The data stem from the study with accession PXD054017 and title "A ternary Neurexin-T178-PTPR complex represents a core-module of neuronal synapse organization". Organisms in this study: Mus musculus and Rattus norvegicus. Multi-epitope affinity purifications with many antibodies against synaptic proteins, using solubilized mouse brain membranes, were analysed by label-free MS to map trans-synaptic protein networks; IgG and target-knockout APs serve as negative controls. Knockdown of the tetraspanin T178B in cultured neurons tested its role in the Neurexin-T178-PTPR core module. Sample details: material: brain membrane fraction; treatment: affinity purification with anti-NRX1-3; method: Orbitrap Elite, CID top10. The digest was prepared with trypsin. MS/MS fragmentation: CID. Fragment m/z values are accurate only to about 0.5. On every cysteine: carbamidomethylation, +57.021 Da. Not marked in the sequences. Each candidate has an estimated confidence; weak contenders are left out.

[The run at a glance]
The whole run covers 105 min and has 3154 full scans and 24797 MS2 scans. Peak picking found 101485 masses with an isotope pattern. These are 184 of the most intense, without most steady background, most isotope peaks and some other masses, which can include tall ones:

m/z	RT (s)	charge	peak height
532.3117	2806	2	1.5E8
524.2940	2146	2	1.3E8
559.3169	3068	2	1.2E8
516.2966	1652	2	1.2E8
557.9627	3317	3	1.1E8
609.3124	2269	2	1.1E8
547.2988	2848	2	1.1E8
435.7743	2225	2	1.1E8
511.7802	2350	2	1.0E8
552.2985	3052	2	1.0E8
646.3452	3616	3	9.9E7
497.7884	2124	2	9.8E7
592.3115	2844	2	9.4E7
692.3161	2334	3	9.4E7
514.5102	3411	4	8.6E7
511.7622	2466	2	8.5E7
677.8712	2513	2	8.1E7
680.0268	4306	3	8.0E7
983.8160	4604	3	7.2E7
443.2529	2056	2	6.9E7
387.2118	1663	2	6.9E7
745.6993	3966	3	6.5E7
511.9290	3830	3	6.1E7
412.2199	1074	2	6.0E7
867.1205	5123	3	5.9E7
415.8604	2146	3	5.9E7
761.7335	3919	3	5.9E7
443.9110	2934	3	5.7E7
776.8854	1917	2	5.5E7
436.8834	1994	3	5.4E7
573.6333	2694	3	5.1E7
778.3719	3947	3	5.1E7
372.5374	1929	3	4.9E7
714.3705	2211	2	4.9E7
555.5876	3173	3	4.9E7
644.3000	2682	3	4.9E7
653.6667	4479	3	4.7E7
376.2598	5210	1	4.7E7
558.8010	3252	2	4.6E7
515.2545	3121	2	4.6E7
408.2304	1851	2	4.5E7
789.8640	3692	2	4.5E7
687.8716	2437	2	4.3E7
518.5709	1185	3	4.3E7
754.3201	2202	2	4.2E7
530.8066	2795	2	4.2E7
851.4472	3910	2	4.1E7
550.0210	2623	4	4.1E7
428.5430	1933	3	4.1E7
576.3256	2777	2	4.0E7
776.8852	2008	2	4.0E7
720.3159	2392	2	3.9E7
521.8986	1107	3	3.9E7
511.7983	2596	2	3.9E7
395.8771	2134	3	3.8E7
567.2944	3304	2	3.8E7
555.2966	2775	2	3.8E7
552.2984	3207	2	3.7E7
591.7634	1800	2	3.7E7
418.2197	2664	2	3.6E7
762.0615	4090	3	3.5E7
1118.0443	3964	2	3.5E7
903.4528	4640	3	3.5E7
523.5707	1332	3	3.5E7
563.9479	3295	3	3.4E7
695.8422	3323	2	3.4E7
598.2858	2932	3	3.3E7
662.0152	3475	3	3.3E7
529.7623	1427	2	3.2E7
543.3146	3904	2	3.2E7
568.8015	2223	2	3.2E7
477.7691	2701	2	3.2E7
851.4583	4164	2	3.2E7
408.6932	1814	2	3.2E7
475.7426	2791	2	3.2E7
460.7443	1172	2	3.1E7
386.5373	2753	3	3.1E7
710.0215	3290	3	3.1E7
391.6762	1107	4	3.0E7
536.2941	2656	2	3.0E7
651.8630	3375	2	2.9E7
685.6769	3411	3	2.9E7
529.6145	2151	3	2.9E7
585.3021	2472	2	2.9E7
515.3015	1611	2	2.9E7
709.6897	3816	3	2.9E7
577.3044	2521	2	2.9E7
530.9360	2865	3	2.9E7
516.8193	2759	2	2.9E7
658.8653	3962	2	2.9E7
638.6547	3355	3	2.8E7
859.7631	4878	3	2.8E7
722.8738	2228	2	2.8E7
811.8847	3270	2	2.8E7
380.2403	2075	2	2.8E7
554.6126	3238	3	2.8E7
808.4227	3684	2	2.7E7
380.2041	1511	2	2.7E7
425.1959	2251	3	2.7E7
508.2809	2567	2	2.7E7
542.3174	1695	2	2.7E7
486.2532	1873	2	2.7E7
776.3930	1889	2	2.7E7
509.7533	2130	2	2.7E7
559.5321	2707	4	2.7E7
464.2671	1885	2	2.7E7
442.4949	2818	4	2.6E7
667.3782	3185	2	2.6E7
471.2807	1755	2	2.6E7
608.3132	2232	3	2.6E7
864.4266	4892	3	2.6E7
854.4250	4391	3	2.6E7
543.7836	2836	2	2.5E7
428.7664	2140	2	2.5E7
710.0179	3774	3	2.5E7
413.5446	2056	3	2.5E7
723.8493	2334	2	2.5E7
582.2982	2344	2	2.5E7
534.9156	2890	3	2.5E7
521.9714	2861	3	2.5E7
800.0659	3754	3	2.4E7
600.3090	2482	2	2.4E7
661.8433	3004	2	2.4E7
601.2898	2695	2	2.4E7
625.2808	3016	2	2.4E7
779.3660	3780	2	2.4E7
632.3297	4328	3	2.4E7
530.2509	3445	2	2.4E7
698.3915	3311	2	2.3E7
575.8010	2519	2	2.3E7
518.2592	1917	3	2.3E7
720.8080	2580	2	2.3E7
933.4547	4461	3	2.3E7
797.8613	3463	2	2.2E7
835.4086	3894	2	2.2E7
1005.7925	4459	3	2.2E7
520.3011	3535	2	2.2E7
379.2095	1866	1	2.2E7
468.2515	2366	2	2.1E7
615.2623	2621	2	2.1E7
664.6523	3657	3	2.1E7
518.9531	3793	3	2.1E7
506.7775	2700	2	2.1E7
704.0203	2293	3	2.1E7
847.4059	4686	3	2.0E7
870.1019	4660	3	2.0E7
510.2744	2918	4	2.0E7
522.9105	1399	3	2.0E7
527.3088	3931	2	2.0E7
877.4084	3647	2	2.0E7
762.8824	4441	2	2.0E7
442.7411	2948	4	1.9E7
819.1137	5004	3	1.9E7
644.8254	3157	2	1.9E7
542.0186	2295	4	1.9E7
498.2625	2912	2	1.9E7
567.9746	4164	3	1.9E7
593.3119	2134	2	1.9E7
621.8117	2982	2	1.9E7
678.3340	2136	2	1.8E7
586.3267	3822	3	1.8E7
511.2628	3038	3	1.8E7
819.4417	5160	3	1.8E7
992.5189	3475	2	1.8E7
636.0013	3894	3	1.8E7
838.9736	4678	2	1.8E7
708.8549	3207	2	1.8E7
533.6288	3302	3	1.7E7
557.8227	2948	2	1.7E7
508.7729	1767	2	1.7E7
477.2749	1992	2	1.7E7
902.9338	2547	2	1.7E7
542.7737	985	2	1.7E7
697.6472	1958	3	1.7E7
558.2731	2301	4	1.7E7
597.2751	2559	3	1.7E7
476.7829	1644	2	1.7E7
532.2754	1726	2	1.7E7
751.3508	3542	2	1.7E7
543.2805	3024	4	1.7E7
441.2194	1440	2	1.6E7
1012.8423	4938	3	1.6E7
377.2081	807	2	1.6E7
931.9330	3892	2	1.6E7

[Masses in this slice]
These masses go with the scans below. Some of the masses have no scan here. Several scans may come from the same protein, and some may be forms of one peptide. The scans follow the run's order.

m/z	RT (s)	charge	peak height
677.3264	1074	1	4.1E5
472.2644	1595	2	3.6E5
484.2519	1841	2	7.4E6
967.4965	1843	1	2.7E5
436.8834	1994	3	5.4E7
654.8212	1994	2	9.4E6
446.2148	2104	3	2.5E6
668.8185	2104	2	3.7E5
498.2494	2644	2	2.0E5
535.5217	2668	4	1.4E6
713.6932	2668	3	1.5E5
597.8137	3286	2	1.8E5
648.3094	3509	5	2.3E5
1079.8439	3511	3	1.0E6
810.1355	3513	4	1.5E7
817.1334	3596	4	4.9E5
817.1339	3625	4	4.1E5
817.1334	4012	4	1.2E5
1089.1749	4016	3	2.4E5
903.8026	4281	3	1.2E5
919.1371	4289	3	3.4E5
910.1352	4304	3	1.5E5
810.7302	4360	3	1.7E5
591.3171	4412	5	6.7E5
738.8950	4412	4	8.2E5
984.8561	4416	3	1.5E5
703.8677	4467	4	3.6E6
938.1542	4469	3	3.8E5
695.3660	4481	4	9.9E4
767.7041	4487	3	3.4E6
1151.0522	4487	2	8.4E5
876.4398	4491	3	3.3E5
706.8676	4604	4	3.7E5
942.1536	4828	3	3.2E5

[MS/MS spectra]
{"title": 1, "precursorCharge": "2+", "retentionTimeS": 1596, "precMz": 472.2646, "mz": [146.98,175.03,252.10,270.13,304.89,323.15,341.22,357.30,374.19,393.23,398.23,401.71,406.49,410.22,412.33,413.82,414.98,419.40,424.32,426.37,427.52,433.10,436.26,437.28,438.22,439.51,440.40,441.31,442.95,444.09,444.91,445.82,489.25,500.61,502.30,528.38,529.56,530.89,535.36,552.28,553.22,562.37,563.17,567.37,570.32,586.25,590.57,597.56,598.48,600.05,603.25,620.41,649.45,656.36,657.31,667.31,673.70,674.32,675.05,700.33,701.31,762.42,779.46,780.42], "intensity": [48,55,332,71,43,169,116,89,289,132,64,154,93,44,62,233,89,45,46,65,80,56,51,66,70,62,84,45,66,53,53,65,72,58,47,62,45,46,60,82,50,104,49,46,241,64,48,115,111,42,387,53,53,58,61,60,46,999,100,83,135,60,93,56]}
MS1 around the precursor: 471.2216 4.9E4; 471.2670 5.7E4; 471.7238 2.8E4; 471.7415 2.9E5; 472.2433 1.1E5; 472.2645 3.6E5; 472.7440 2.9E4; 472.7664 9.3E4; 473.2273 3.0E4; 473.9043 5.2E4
Peptide call: (fo)-LKANDNLK (prob. 0.85)
Peak labels: 674.32 y6, 603.25 y5, 252.10 b2-H2O, 374.19 y3, 570.32 b5, 323.15 b3-H2O, 401.71 y7 2+, 341.22 b3, 779.46 b7-H2O, 552.28 b5-H2O, 489.25 y4, 270.13 b2, 438.22 b4-NH3, 437.28 b4-H2O, 586.25 y5-NH3, 657.31 y6-NH3, 667.31 b6-NH3

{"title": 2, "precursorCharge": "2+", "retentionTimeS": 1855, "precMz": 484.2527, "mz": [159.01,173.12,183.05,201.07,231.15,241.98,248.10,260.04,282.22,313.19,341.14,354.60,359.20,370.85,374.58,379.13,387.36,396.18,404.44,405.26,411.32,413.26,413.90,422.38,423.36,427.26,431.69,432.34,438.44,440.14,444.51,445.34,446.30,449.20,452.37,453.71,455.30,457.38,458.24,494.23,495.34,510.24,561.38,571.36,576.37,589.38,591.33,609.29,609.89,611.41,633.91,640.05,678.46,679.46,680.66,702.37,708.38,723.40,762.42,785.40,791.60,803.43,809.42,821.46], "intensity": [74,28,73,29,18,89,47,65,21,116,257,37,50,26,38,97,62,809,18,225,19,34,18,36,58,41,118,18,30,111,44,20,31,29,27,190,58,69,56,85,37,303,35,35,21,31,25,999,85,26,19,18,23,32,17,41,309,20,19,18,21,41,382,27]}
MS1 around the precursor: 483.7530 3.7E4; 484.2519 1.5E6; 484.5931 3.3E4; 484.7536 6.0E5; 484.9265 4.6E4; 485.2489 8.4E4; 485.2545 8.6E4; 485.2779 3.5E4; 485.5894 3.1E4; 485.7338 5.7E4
Peptide call: SATVVMMTK (prob. 0.99)
Peak labels: 609.29 y5, 396.18 y7-H2O 2+, 809.42 y7, 708.38 y6, 510.24 y4, 341.14 b4-H2O, 405.26 y7 2+, 431.69 y8-H2O 2+, 440.14 b5-H2O, 379.13 y3, 241.98 b3-H2O, 159.01 b2, 260.04 b3, 458.24 b5, 359.20 b4, 248.10 y2, 702.37 b7-H2O, 803.43 b8-H2O, 571.36 b6-H2O, 589.38 b6, 821.46 b8, 591.33 y5-H2O

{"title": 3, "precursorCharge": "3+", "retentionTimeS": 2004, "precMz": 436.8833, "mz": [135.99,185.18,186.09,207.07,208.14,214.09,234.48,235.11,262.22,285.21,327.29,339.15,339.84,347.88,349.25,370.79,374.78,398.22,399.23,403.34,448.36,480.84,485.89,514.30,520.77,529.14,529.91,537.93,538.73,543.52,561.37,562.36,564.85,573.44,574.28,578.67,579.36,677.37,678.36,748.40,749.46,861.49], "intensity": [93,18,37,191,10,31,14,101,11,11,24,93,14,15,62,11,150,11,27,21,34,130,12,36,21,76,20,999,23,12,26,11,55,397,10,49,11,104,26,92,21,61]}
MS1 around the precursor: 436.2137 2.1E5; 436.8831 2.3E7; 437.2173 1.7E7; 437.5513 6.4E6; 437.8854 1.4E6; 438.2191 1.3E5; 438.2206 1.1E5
Peptide call: YANVIAYDHSR (prob. 0.99)
Peak labels: 537.93 y9 2+, 573.44 y10 2+, 207.07 a2, 374.78 y6 2+, 480.84 y8 2+, 677.37 y5, 235.11 b2, 135.99 immonium Y, 339.15 y5 2+, 748.40 y6, 349.25 b3, 861.49 y7, 514.30 y4, 448.36 b4, 399.23 y3, 561.37 b5, 678.36 y5 13C, 749.46 y6 13C, 262.22 y2, 562.36 b5 13C

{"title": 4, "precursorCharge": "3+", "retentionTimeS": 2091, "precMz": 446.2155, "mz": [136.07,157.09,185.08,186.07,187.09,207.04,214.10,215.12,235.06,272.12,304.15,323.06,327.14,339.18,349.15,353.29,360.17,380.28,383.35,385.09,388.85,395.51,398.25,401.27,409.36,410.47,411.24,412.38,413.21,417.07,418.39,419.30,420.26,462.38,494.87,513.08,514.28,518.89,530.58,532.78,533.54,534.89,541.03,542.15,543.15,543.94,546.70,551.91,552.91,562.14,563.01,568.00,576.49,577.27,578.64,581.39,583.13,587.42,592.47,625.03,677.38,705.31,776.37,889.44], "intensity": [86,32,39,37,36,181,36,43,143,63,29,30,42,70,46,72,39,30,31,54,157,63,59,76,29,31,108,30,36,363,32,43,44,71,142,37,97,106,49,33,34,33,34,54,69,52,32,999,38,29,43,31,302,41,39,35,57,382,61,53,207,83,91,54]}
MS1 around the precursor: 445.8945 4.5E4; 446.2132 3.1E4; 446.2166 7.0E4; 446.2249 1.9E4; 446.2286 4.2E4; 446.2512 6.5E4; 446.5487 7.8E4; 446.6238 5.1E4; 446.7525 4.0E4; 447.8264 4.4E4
Relative to scan 3, the neutral mass is about 28.00 Da heavier. Recurring here: scan 3's b2 and b3. Shifted by that mass, divided by the ion's charge: that scan's y4 to 542.15, y5 to 705.31, y5 2+ to 353.29, y6 to 776.37, y6 2+ to 388.85.
Peptide call: YANVIAYDHS(fo)R (prob. 0.85)
Peak labels: 551.91 y9 2+, 587.42 y10 2+, 207.04 a2, 388.85 y6 2+, 235.06 b2, 494.87 y8 2+, 776.37 y6, 136.07 immonium Y, 705.31 y5, 353.29 y5 2+, 542.15 y4, 889.44 y7, 349.15 b3

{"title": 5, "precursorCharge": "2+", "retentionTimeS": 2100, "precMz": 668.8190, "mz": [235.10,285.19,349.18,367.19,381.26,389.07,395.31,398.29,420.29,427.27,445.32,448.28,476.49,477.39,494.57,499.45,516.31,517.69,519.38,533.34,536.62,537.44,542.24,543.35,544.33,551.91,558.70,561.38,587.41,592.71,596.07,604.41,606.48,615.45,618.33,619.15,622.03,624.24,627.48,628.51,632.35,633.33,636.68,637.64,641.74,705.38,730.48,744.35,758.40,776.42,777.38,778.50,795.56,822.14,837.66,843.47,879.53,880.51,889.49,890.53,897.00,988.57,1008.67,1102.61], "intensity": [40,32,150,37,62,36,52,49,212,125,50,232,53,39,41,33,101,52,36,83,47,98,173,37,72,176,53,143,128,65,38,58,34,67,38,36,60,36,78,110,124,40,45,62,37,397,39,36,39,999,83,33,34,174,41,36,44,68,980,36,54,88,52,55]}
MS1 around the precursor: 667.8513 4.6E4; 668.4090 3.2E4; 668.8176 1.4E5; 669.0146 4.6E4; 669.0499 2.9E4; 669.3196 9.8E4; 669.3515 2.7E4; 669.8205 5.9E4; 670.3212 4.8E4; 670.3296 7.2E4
Same neutral mass as scan 4, in a different charge state and at about the same time. Shared peaks include that scan's b2, b3, y4, y5, y6, y7, y9 2+ and y10 2+.
Peptide call: YANVIAYDHS(fo)R (prob. 0.85)
Peak labels: 776.42 y6, 889.49 y7, 705.38 y5, 448.28 b4, 420.29 a4, 551.91 y9 2+, 542.24 y4, 349.18 b3, 561.38 b5, 587.41 y10 2+, 427.27 y3, 632.35 b6, 988.57 y8, 533.34 a5, 777.38 y6 13C, 544.33 b5-NH3, 615.45 b6-NH3, 604.41 a6, 1102.61 y9, 445.32 y7 2+, 633.33 b6 13C, 235.10 b2, 758.40 y6-H2O, 890.53 y7 13C, 795.56 b7

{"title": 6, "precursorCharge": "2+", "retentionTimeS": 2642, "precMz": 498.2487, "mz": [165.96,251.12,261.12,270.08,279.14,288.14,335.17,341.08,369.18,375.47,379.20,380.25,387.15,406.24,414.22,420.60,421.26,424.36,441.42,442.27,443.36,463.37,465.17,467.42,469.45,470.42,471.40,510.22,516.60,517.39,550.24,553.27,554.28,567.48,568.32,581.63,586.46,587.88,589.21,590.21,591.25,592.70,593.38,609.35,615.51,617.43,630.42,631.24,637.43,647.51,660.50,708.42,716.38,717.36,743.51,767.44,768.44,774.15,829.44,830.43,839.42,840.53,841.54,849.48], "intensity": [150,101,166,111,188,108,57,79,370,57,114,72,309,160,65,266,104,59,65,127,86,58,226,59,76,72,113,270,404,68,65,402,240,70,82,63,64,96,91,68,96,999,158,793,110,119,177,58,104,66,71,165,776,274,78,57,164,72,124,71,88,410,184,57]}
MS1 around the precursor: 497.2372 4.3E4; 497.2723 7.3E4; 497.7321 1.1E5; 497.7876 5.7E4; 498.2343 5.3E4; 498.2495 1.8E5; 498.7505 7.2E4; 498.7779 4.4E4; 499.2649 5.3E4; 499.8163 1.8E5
Peptide call: (fo)-SATVVMMTK (prob. 0.50); alternatively S(fo)ATVVMMTK (prob. 0.25); alternatively SAT(fo)VVMMTK (prob. 0.15)
Too few site-determining ions to place the modification firmly.
Peak labels under the best match: 609.35 y5, 369.18 b4-H2O, 387.15 b4, 510.22 y4, 708.42 y6, 617.43 b6, 379.20 y3, 270.08 b3-H2O, 288.14 b3, 591.25 y5-H2O, 849.48 b8

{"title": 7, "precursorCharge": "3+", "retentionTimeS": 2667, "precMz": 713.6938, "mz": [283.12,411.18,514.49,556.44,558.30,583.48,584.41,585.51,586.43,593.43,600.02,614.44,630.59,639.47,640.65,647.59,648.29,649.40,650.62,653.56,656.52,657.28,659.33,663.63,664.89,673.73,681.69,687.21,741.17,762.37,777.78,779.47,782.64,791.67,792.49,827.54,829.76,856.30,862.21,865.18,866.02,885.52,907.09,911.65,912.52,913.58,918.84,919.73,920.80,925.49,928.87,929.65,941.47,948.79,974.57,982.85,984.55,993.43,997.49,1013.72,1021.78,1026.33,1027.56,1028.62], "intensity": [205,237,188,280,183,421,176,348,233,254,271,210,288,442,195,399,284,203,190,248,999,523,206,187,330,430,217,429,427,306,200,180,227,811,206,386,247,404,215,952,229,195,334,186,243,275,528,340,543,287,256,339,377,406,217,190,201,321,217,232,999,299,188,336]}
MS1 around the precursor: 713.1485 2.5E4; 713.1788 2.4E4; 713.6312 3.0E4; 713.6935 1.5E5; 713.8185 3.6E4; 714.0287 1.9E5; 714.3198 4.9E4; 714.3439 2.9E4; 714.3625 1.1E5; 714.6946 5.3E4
Peptide call: PGQQFTWEHSNLEVNKPK (prob. 0.99)
Peak labels: 1021.78 y17 2+, 865.18 y14 2+, 791.67 y13 2+, 741.17 y12 2+, 583.48 y10 2+, 948.79 b16 2+, 827.54 y7, 941.47 y8, 585.51 y5, 1028.62 y9, 993.43 y16 2+, 556.44 b9 2+, 600.02 b10 2+, 928.87 y15 2+, 411.18 b4, 974.57 b8, 681.69 y17 3+, 659.33 b6, 283.12 b3, 777.78 b13 2+, 558.30 b5

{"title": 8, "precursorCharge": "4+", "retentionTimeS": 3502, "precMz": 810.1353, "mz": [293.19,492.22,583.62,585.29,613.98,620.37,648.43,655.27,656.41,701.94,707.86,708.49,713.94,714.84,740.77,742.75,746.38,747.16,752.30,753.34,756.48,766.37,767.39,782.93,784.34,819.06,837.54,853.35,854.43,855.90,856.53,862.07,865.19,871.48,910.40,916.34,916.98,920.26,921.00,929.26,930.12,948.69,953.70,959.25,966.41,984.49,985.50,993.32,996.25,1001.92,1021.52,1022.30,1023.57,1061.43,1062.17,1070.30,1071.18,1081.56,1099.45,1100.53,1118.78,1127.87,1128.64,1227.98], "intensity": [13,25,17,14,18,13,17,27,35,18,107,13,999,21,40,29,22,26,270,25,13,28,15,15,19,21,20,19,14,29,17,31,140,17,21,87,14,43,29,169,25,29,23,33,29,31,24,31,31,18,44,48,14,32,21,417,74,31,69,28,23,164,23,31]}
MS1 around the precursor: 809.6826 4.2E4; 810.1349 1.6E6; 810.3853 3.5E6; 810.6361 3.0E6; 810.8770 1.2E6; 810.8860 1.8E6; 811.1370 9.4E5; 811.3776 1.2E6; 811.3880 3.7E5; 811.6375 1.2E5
Against scan 7, the neutral mass is about 1098.45 Da heavier. Shared peaks include scan 7's y14 2+, y15 2+ and y17 2+.
Peptide call: FSQEYESIDPGQQFTWEHSNLEVNKPK (prob. 0.99)
Peak labels: 713.94 y18 3+, 1070.30 y18 2+, 752.30 y19 3+, 929.26 y15 2+, 1127.87 y19 2+, 865.19 y14 2+, 707.86 y18-H2O 3+, 916.34 y23 3+, 1099.45 b9, 1021.52 y17 2+, 984.49 b8, 966.41 b8-H2O, 766.37 b6-H2O, 1100.53 b9 13C, 655.27 b5, 492.22 b4, 985.50 b8 13C, 767.39 b6-H2O 13C

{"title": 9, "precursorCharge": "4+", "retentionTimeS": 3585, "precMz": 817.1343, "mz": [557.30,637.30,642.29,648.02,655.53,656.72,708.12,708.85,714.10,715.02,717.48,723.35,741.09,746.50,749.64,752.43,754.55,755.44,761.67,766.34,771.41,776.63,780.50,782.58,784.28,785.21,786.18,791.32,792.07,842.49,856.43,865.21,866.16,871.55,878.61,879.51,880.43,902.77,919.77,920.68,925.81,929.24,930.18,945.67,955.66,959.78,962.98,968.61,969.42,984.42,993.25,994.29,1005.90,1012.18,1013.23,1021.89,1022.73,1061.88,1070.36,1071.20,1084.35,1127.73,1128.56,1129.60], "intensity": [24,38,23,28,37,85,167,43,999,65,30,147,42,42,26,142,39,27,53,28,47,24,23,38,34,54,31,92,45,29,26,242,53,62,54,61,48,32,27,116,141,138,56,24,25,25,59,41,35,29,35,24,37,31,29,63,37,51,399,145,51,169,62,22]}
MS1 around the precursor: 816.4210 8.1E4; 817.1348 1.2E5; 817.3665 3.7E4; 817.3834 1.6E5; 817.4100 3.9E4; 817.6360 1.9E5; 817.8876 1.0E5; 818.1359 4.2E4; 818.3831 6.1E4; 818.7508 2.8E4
Relative to scan 8, this peptide measures about 28.00 Da heavier. Shared peaks include that scan's y14 2+, y15 2+, y18 2+, y19 2+ and y19 3+. Moved by the same mass, divided by the ion's charge: that scan's y23 3+ to 925.81.
Peptide call: FSQEYES(fo)IDPGQQFTWEHSNLEVNKPK (prob. 0.80)
Peak labels: 714.10 y18 3+ or y6, 1070.36 y18 2+, 865.21 y14 2+, 1127.73 y19 2+, 752.43 y19 3+, 925.81 y23 3+, 929.24 y15 2+, 791.32 y13 2+, 784.28 b6

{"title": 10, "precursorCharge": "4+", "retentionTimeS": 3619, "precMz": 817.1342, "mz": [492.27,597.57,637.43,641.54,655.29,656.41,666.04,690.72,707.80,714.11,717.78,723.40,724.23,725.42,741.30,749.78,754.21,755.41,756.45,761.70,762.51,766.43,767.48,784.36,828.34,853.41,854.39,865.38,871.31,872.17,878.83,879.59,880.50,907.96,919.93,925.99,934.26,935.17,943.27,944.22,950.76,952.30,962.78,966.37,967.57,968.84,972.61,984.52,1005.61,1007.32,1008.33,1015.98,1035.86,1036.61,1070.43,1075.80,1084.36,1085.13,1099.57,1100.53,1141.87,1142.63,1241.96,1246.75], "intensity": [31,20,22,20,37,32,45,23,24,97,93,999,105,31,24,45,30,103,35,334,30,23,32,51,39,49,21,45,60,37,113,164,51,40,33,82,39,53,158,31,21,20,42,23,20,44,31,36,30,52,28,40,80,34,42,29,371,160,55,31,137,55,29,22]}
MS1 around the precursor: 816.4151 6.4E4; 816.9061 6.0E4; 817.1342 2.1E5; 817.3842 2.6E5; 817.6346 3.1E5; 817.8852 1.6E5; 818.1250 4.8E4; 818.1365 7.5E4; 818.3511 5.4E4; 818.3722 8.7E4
Relative to scan 8, this peptide measures about 28.00 Da heavier. Recurring here: scan 8's b4, b5, b8 and b9. Moved by the same mass, divided by the ion's charge: that scan's y14 2+ to 878.83, y15 2+ to 943.27, y17 2+ to 1035.86, y18 2+ to 1084.36, y18 3+ to 723.40.
Peptide call: FSQEYESIDPGQQFTWEHS(fo)NLEVNKPK (prob. 0.60); alternatively FSQEYESIDPGQQFTWEHSNLEVNK(fo)PK (prob. 0.15)
Too few site-determining ions to place the modification firmly.
Peak labels under the best match: 723.40 y18 3+, 1084.36 y18 2+, 761.70 y19 3+, 879.59 b15 2+, 943.27 y15 2+, 1141.87 y19 2+, 878.83 y14 2+, 1035.86 y17 2+, 871.31 b7, 1099.57 b9, 784.36 b6, 655.29 b5, 872.17 b7 13C, 984.52 b8, 1100.53 b9 13C, 492.27 b4

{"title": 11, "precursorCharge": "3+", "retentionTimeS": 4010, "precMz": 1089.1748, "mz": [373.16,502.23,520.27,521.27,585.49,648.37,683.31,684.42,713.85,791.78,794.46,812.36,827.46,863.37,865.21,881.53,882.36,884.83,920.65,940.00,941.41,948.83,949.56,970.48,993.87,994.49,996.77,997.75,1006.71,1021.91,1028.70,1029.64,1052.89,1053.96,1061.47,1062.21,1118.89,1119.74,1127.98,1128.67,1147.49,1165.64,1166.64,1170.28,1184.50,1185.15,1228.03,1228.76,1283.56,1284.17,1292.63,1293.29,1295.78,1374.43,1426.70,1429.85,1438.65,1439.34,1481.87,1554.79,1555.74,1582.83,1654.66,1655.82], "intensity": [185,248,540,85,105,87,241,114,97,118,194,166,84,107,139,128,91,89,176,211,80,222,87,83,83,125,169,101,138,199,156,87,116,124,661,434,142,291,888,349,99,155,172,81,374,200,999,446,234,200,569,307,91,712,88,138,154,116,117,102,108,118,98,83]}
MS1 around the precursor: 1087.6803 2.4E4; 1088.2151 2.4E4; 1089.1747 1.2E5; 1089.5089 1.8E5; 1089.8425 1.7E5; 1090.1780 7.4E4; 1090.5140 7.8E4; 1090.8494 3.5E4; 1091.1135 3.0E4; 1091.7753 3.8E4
Against scan 8, this peptide measures about 27.99 Da heavier. Shared peaks include scan 8's y14 2+, y17 2+, y18 3+ and y19 2+. Moved by the same mass: that scan's b4 to 520.27, b5 to 683.31.
Peptide call: (fo)-FSQEYESIDPGQQFTWEHSNLEVNKPK (prob. 0.80); alternatively FS(fo)QEYESIDPGQQFTWEHSNLEVNKPK (prob. 0.05)
Too few site-determining ions to place the modification firmly.
Peak labels under the best match: 1228.03 y21 2+, 1127.98 y19 2+, 520.27 b4, 1184.50 y20 2+, 1119.74 b18 2+, 502.23 b4-H2O, 683.31 b5, 1021.91 y17 2+, 373.16 b3-H2O, 812.36 b6, 1028.70 y9, 1165.64 y10, 1438.65 y24 2+ or b24-H2O 2+, 865.21 y14 2+, 994.49 b8-H2O, 791.78 y13 2+, 684.42 b5 13C, 585.49 y5, 713.85 y18 3+, 1029.64 y9 13C, 521.27 b4 13C, 827.46 y7, 941.41 y8

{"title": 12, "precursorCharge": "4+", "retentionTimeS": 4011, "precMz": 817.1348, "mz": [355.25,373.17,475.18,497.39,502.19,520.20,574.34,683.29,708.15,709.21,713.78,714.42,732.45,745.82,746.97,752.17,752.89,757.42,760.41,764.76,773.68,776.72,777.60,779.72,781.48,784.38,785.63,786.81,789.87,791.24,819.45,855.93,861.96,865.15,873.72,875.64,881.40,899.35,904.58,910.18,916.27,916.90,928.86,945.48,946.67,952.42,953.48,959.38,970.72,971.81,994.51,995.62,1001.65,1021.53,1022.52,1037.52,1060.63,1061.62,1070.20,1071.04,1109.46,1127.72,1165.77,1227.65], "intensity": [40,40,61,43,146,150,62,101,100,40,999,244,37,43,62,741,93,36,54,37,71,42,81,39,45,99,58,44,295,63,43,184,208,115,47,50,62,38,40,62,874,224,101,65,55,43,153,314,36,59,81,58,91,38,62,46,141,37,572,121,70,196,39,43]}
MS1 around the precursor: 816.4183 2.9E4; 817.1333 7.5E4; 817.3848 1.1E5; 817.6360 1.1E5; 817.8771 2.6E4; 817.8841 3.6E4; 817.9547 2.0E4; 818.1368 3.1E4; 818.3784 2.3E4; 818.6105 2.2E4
Against scan 8, the neutral mass is about 28.00 Da heavier. Shared peaks include scan 8's y14 2+, y15 2+, y17 2+, y18 2+, y18 3+, y19 2+, y19 3+ and y23 3+. Shifted by that mass: scan 8's b4 to 520.20, b5 to 683.29.
Peptide call: (fo)-FSQEYESIDPGQQFTWEHSNLEVNKPK (prob. 0.65); alternatively FS(fo)QEYESIDPGQQFTWEHSNLEVNKPK (prob. 0.20)
Too few site-determining ions to place the modification firmly.
Peak labels under the best match: 713.78 y18 3+, 916.27 y23 3+, 752.17 y19 3+, 1070.20 y18 2+, 959.38 y24 3+, 789.87 y20 3+, 714.42 y6, 861.96 y22 3+, 1127.72 y19 2+, 855.93 y14-H2O 2+ or y22-H2O 3+, 520.20 b4, 502.19 b4-H2O, 865.15 y14 2+, 683.29 b5, 928.86 y15 2+, 784.38 a6 or y20-NH3 3+, 994.51 b8-H2O, 1109.46 b9-H2O, 881.40 b7-H2O, 995.62 b8-H2O 13C, 1227.65 y21 2+, 355.25 y3-NH3, 373.17 b3-H2O, 1165.77 y10, 899.35 b7, 1021.53 y17 2+

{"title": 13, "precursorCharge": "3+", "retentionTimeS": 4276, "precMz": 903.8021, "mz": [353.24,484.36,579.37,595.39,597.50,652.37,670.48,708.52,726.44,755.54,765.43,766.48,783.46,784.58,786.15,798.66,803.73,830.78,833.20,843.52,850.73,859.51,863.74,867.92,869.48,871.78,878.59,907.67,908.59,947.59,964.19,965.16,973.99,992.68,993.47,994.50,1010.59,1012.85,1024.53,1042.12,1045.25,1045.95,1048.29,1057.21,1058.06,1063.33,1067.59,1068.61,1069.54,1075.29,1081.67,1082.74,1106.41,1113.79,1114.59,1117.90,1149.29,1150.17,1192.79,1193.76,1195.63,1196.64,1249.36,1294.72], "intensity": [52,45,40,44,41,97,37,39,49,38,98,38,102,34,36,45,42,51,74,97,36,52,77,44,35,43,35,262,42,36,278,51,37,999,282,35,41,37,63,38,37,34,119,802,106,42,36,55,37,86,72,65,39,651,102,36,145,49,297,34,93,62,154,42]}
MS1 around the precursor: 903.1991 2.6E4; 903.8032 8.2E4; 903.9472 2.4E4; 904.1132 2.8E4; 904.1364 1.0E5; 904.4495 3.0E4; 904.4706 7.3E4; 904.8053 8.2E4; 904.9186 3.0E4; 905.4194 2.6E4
Peptide call: VLLSAIEGIPGSDYVNANYID(-h2o)GYRK (prob. 0.65); alternatively VLLSAIEGIPGSD(-h2o)YVNANYIDGYRK (prob. 0.05); alternatively VLLSAIEGIPGS(-h2o)DYVNANYIDGYRK (prob. 0.05)
Too few site-determining ions to place the modification firmly.
Peak labels under the best match: 992.68 y18 2+, 1057.21 y19 2+, 1113.79 y20 2+, 1192.79 y22 2+, 964.19 y17 2+, 907.67 y16 2+ or b18 2+, 1249.36 y23 2+, 1149.29 y21 2+, 1048.29 y19-H2O 2+, 783.46 b8, 765.43 b8-H2O, 1195.63 y10, 1081.67 y9, 1196.64 y10 13C, 726.44 b7, 484.36 b5, 1294.72 y11, 1010.59 y8, 597.50 b6, 579.37 b6-H2O, 766.48 b8-H2O 13C, 784.58 b8 13C

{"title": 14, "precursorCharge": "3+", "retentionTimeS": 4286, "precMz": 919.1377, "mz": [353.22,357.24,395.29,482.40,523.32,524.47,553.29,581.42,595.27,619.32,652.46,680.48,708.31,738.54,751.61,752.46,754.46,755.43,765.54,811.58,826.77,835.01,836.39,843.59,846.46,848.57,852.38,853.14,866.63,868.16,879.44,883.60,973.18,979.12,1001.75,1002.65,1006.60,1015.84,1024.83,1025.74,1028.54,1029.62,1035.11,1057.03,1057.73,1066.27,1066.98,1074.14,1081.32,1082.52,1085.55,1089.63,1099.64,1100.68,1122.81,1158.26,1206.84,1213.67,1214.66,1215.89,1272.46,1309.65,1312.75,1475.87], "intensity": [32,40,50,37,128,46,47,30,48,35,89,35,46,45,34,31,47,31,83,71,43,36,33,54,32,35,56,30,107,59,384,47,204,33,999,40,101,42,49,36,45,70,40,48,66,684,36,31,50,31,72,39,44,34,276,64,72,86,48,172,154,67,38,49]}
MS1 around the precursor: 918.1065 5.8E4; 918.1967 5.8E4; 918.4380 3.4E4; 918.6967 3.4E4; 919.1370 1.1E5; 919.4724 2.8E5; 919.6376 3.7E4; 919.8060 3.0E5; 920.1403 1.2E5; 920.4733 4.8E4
Peptide call: VLLS(fo)AIEGIPGSDYVNANYIDGYRK (prob. 0.80); alternatively (fo)-VLLSAIEGIPGSDYVNANYIDGYRK (prob. 0.05)
Too few site-determining ions to place the modification firmly.
Peak labels under the best match: 1001.75 y18 2+, 1066.27 y19 2+, 1122.81 y20 2+, 973.18 y17 2+, 1215.89 y22 2+, 1272.46 y23 2+, 523.32 y4, 1213.67 y10, 811.58 b8, 1158.26 y21 2+, 868.16 y15 2+, 1475.87 y12, 1214.66 y10 13C, 754.46 b7, 524.47 y4 13C, 738.54 y12 2+, 1028.54 y8, 1099.64 y9, 1312.75 y11, 1100.68 y9 13C, 751.61 y6

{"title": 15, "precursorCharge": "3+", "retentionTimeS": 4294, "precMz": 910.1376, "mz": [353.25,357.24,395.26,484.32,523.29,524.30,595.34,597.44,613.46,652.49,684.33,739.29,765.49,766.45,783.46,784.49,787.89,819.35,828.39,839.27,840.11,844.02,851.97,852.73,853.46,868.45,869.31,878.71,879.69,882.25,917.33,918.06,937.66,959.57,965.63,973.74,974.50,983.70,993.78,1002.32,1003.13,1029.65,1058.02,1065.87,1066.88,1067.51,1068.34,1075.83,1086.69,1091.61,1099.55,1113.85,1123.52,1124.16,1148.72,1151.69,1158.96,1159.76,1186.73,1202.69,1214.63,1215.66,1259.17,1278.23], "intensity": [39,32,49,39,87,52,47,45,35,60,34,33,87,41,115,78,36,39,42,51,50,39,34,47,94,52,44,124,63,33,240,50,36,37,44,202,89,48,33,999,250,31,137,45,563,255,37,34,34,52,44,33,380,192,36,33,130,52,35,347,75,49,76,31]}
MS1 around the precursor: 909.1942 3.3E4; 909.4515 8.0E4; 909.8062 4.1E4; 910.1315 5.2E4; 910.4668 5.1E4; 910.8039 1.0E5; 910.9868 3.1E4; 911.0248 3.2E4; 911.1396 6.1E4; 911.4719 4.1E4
Peptide call: VLLSAIEGIPGSDYVN(deam)ANYIDGYRK (prob. 0.65); alternatively VLLSAIEGIPGSDYVNAN(deam)YIDGYRK (prob. 0.25)
Too few site-determining ions to place the modification firmly.
Peak labels under the best match: 1002.32 y18 2+, 1066.88 y19 2+, 1123.52 y20 2+, 917.33 y16 2+, 973.74 y17 2+, 1158.96 y21 2+, 878.71 b9-H2O, 783.46 b8, 523.29 y4, 765.49 b8-H2O, 1214.63 y10, 879.69 b9-H2O 13C, 1215.66 y10 13C, 395.26 b4-H2O, 597.44 b6, 1099.55 y9, 766.45 b8-H2O 13C, 484.32 b5

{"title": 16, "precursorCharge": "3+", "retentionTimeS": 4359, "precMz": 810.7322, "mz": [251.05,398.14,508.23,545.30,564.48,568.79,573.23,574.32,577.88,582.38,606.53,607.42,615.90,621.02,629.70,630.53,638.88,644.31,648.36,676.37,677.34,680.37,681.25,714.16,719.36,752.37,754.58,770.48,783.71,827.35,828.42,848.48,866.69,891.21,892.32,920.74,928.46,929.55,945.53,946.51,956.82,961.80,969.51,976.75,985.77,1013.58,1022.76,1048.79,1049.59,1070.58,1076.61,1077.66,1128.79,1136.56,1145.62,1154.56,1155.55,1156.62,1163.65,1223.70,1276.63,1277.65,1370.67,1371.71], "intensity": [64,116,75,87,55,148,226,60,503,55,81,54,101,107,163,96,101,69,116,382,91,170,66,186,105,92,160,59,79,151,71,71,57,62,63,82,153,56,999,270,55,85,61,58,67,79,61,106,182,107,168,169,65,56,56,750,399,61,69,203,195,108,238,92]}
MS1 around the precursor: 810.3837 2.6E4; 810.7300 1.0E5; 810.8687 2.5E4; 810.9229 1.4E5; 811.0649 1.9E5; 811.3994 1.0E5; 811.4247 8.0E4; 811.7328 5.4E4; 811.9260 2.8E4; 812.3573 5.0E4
Peptide call: KQN(deam)AYIATQGSLPETFGDFWR (prob. 0.70); alternatively KQ(deam)NAYIATQGSLPETFGDFWR (prob. 0.25)
Too few site-determining ions to place the modification firmly.
Peak labels under the best match: 1154.56 y9, 577.88 y9 2+, 1155.55 y9 13C, 573.23 b11-H2O 2+, 1276.63 b12, 680.37 y5, 1076.61 b10, 928.46 y7, 827.35 y6, 1277.65 b12 13C, 719.36 b6, 638.88 b12 2+, 752.37 b14 2+, 961.80 b18 2+, 508.23 y3, 828.42 y6 13C, 1163.65 b11, 681.25 y5 13C, 1128.79 b20 2+, 770.48 y13 2+, 1145.62 b11-H2O, 929.55 y7 13C, 1136.56 y9-H2O, 582.38 b11 2+

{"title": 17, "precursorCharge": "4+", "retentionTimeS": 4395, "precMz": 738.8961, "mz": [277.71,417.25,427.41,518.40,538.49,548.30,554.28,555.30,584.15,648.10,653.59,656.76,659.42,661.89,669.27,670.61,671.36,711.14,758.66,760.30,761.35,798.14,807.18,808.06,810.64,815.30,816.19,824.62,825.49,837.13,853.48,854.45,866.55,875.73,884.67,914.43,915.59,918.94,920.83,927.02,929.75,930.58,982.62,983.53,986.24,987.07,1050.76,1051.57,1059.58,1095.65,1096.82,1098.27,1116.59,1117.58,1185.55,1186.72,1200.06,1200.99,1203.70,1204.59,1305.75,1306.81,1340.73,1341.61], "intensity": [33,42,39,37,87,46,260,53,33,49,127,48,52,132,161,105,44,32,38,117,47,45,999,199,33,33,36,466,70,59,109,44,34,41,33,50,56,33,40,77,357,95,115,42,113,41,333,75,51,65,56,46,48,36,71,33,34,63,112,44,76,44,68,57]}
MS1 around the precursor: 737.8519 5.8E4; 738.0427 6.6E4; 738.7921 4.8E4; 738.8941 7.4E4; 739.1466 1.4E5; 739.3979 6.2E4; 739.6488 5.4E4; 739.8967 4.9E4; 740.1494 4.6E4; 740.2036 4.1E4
Peptide call: RLNFQTPGMASHPPIPILELADHIER (prob. 0.99)
Peak labels: 807.18 y14 2+, 824.62 b15 2+, 929.75 b17 2+, 1050.76 b19 2+, 554.28 y4, 669.27 y5, 661.89 b12-H2O 2+, 653.59 y11 2+, 760.30 b6, 982.62 y8, 986.24 b18 2+, 1203.70 b11, 853.48 y7, 670.61 b12 2+, 538.49 y14 3+, 1305.75 y11, 1185.55 b11-H2O, 1340.73 b12, 1095.65 y9, 1341.61 b12 13C, 1096.82 y9 13C, 555.30 y4 13C, 659.42 b5, 914.43 b8, 1116.59 b10, 761.35 b6 13C, 1306.81 y11 13C, 854.45 y7 13C, 1204.59 b11 13C, 417.25 y3, 983.53 y8 13C, 875.73 y15 2+, 758.66 y13 2+, 1117.58 b10 13C, 1186.72 b11-H2O 13C, 918.94 y16 2+, 277.71 y4 2+

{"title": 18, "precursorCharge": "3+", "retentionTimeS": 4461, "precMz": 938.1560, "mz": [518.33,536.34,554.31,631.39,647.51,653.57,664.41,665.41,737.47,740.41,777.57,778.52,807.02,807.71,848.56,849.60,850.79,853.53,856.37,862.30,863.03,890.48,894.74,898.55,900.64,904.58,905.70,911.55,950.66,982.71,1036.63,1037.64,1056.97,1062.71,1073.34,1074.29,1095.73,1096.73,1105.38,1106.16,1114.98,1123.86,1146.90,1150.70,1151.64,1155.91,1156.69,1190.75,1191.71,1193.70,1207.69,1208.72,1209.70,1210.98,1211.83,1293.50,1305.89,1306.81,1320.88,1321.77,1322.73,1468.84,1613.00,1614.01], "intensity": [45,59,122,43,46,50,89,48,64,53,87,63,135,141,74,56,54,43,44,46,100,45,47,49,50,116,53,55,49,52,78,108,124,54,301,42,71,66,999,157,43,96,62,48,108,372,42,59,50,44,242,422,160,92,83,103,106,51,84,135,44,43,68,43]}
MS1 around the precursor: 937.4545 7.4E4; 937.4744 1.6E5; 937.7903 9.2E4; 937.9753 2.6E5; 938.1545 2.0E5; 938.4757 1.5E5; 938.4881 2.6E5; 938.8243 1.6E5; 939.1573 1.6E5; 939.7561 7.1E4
Compared with scan 17, this peptide measures about 140.11 Da lighter. The peaks in common include scan 17's y4, y7, y8, y9, y11, y11 2+ and y14 2+.
Peptide call: LNFQTPGM(ox)ASHPPIPILELADHIER (prob. 0.98)
Peak labels: 1105.38 y20 2+, 1208.72 y10, 1155.91 y21 2+, 1209.70 y10 13C, 807.02 y14 2+, 1056.97 y19 2+, 554.31 y4, 1305.89 y11, 1293.50 y23 2+, 1210.98 y22-H2O 2+ or y22-NH3 2+, 1095.73 y9, 1613.00 y14, 1190.75 y10-H2O, 536.34 y4-H2O, 982.71 y8, 1306.81 y11 13C, 653.57 y11 2+, 853.53 y7, 1614.01 y14 13C

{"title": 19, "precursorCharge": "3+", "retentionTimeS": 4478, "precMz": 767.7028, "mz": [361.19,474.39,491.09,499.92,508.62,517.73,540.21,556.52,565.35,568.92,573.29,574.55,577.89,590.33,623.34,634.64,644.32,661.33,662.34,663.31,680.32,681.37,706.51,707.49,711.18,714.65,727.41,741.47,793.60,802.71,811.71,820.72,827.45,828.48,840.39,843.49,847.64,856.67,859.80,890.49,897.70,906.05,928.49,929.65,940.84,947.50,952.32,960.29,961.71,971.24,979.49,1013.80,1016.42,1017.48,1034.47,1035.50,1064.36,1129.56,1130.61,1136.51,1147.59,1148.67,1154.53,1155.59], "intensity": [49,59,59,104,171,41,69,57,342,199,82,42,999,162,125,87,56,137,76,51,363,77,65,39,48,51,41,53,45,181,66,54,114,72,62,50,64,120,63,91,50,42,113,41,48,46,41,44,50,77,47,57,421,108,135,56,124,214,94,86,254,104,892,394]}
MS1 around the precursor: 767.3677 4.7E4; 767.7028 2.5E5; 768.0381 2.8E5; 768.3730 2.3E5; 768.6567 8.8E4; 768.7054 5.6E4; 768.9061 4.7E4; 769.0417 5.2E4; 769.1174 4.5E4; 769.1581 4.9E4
Peptide call: QNAYIATQGSLPETFGDFWR (prob. 0.99)
Peak labels: 577.89 y9 2+, 1154.53 y9, 1155.59 y9 13C, 680.32 y5, 565.35 b11-H2O 2+, 1147.59 b11, 1129.56 b11-H2O, 802.71 b15-H2O 2+, 590.33 b5, 661.33 b6, 1034.47 b10, 623.34 y4, 1064.36 b19 2+, 856.67 y15 2+, 827.45 y6, 928.49 y7, 1148.67 b11 13C, 1130.61 b11-H2O 13C, 890.49 b8, 634.64 y10 2+, 1136.51 y9-H2O, 573.29 b5-NH3, 681.37 y5 13C, 828.48 y6 13C, 706.51 y12 2+, 1035.50 b10 13C, 644.32 b6-NH3, 361.19 y2, 947.50 b9, 929.65 y7 13C

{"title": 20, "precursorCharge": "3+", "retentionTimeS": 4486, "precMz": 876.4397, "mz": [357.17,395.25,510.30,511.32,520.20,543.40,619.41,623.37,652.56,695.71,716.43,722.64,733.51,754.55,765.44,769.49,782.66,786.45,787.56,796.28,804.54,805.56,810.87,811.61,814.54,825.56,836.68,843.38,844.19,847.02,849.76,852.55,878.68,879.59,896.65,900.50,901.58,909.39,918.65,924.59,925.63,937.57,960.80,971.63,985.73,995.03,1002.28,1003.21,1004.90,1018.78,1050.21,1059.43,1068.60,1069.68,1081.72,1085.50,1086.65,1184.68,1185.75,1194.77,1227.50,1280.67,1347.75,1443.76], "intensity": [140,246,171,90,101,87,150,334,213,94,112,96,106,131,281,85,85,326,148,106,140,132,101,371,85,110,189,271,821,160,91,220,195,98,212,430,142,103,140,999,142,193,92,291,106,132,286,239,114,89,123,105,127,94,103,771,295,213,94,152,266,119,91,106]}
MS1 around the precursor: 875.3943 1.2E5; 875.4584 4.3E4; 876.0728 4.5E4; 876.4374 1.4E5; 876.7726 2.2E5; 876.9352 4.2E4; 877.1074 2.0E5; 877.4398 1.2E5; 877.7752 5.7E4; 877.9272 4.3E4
Peptide call: (fo)-VLLSAIEGIPGSDYVNANYIDGYR (prob. 0.45); alternatively VLLS(fo)AIEGIPGSDYVNANYIDGYR (prob. 0.35)
Too few site-determining ions to place the modification firmly.
Peak labels under the best match: 924.59 b9, 1085.50 y9, 900.50 y7, 811.61 b8, 623.37 y5, 786.45 y6, 1086.65 y9 13C, 971.63 y8, 1002.28 y18 2+, 1227.50 b23 2+, 395.25 y3, 852.55 y15 2+, 1184.68 y10, 896.65 a9, 937.57 y17 2+, 510.30 y4, 787.56 y6 13C, 901.58 y7 13C, 925.63 b9 13C, 754.55 b7, 1280.67 b13, 1443.76 b14, 722.64 b14 2+, 1185.75 y10 13C, 1347.75 y11, 543.40 y9 2+

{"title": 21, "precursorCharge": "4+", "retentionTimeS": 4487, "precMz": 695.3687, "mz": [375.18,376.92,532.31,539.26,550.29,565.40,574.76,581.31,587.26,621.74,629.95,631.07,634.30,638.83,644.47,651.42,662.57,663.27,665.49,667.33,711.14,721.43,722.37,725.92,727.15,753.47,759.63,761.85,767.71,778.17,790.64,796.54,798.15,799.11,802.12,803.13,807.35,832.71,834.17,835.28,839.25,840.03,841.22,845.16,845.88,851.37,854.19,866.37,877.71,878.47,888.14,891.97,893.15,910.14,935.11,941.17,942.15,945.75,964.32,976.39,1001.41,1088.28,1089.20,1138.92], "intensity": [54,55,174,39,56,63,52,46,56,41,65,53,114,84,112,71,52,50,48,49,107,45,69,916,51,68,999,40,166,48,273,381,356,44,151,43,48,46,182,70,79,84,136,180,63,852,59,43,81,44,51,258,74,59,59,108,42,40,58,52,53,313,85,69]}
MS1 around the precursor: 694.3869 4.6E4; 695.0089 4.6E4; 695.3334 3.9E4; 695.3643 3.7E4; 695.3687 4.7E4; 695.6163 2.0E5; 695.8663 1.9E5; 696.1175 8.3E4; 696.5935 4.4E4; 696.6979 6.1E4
Peptide call: LNFQTPGMASHPPIPILELAD(-h2o)HIER (prob. 0.50); alternatively LNFQTPGMASHPPIPILELADHIE(-h2o)R (prob. 0.35)
Too few site-determining ions to place the modification firmly.
Peak labels under the best match: 759.63 y21 3+, 725.92 y20 3+, 851.37 b16 2+ or y23 3+, 798.15 y14 2+, 1088.28 y20 2+, 532.31 y14 3+, 802.12 y22 3+, 634.30 y5-NH3, 644.47 y11 2+, 651.42 y5, 722.37 y6, 910.14 y16 2+, 375.18 b3, 945.75 y17 2+

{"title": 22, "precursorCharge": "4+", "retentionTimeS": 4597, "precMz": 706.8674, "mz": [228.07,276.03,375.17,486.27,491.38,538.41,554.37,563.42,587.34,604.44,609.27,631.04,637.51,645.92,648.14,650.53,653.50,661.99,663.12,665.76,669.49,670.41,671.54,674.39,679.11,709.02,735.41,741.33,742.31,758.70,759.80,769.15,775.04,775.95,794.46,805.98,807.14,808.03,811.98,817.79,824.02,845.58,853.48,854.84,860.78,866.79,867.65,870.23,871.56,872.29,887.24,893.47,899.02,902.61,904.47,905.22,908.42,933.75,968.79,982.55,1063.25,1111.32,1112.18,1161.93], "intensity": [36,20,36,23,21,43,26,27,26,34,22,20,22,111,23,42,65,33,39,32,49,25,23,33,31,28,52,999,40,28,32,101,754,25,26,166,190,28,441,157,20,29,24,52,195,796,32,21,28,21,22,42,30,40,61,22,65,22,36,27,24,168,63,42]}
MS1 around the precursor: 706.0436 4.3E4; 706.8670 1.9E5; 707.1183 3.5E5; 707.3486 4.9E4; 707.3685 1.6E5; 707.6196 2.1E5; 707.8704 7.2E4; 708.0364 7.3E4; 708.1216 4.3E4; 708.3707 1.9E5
Relative to scan 18, this peptide measures about 11.99 Da heavier. Recurring here: that scan's y4, y7, y8 and y14 2+. Shifted by that mass, divided by the ion's charge: that scan's y20 2+ to 1111.32.
Peptide call: LNFQTPGMAS(fo)HPPIPILELADHIER (prob. 0.85)
Peak labels: 741.33 y20 3+ or b7-NH3, 866.79 y23 3+, 775.04 y21 3+, 860.78 y23-H2O 3+ or y23-NH3 3+, 807.14 y14 2+, 1111.32 y20 2+, 817.79 y22 3+, 645.92 y17 3+ or b12-H2O 2+, 769.15 y21-H2O 3+ or y21-NH3 3+, 228.07 b2, 375.17 b3, 604.44 b5, 982.55 y8, 554.37 y4, 853.48 y7, 486.27 b4-NH3

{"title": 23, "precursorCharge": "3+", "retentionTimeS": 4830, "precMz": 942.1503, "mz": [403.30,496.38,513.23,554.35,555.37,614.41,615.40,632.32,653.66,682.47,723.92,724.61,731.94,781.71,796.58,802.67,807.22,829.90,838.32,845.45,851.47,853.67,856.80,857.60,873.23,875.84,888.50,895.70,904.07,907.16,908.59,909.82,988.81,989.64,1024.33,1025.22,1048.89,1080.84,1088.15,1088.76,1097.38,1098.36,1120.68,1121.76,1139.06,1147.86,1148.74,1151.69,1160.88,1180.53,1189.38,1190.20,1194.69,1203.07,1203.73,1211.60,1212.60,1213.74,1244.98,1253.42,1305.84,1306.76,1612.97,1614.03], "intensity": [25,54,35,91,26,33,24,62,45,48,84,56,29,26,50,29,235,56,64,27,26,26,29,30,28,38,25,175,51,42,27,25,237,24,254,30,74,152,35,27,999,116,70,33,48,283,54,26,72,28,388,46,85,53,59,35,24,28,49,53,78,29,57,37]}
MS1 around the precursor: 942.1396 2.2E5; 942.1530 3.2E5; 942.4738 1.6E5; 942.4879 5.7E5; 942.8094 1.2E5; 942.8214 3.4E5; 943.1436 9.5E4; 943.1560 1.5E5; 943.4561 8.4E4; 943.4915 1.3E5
Peptide call: (fo)-LNFQTPGMASHPPIPILELADHIER (prob. 0.35)
Peak labels: 1097.38 y20 2+, 1147.86 y21 2+, 807.22 y14 2+, 554.35 y4, 1194.69 b11-H2O, 1305.84 y11, 632.32 b5, 1612.97 y14, 1614.03 y14 13C, 1211.60 y22 2+, 513.23 b4-H2O, 614.41 b5-H2O, 1306.76 y11 13C, 555.37 y4 13C, 403.30 b3

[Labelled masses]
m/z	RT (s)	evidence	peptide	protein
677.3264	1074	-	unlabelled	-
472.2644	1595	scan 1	(fo)-LKANDNLK	Ptprd
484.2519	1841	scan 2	SATVVMMTK	Ptprd
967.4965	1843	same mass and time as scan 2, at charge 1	SATVVMMTK	Ptprd
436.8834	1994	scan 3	YANVIAYDHSR	Ptprd (or a close relative)
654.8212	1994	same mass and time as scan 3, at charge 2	YANVIAYDHSR	Ptprd (or a close relative)
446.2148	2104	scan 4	YANVIAYDHS(fo)R	Ptprd (or a close relative)
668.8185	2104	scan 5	YANVIAYDHS(fo)R	Ptprd (or a close relative)
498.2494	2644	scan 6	(fo)-SATVVMMTK (site uncertain)	Ptprd
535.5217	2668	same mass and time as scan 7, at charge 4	PGQQFTWEHSNLEVNKPK	Ptprd
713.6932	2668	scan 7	PGQQFTWEHSNLEVNKPK	Ptprd
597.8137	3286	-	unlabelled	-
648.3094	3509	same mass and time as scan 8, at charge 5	FSQEYESIDPGQQFTWEHSNLEVNKPK	Ptprd
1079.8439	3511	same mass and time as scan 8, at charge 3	FSQEYESIDPGQQFTWEHSNLEVNKPK	Ptprd
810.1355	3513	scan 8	FSQEYESIDPGQQFTWEHSNLEVNKPK	Ptprd
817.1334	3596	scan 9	FSQEYES(fo)IDPGQQFTWEHSNLEVNKPK (uncertain)	Ptprd, if the peptide is right
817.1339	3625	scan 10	FSQEYESIDPGQQFTWEHS(fo)NLEVNKPK (uncertain)	Ptprd, if the peptide is right
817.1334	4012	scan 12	(fo)-FSQEYESIDPGQQFTWEHSNLEVNKPK (site uncertain)	Ptprd
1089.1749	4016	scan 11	(fo)-FSQEYESIDPGQQFTWEHSNLEVNKPK (site uncertain)	Ptprd
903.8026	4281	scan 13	VLLSAIEGIPGSDYVNANYID(-h2o)GYRK (uncertain)	Ptprd, if the peptide is right
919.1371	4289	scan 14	VLLS(fo)AIEGIPGSDYVNANYIDGYRK (site uncertain)	Ptprd
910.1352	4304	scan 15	VLLSAIEGIPGSDYVN(deam)ANYIDGYRK (site uncertain)	Ptprd
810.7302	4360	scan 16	KQN(deam)AYIATQGSLPETFGDFWR (site uncertain)	Ptprd
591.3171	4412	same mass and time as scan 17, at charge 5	RLNFQTPGMASHPPIPILELADHIER	Ptprd
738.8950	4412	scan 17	RLNFQTPGMASHPPIPILELADHIER	Ptprd
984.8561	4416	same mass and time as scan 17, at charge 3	RLNFQTPGMASHPPIPILELADHIER	Ptprd
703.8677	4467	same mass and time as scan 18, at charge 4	LNFQTPGM(ox)ASHPPIPILELADHIER	Ptprd
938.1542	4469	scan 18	LNFQTPGM(ox)ASHPPIPILELADHIER	Ptprd
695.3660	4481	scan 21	LNFQTPGMASHPPIPILELAD(-h2o)HIER (site uncertain)	Ptprd
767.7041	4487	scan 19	QNAYIATQGSLPETFGDFWR	Ptprd
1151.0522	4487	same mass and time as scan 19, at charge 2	QNAYIATQGSLPETFGDFWR	Ptprd
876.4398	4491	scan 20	(fo)-VLLSAIEGIPGSDYVNANYIDGYR (only a guess)	Ptprd, if the peptide is right
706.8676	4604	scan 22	LNFQTPGMAS(fo)HPPIPILELADHIER	Ptprd
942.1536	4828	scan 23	(fo)-LNFQTPGMASHPPIPILELADHIER (only a guess)	Ptprd, if the peptide is right

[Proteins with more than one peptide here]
- Scans 1, 2, 3, 4, 5, 6, 7, 8, 11, 12, 14, 15, 16, 17, 18, 19, 21 and 22: 10 peptides of Receptor-type tyrosine-protein phosphatase delta (Ptprd, Q64487). These scans cover residues 1323-1383, 1386-1441 and 1448-1456 of its 1912 residues. 1 of the peptides could also come from a close relative. Scans 9, 10, 13, 20 and 23 may belong here too.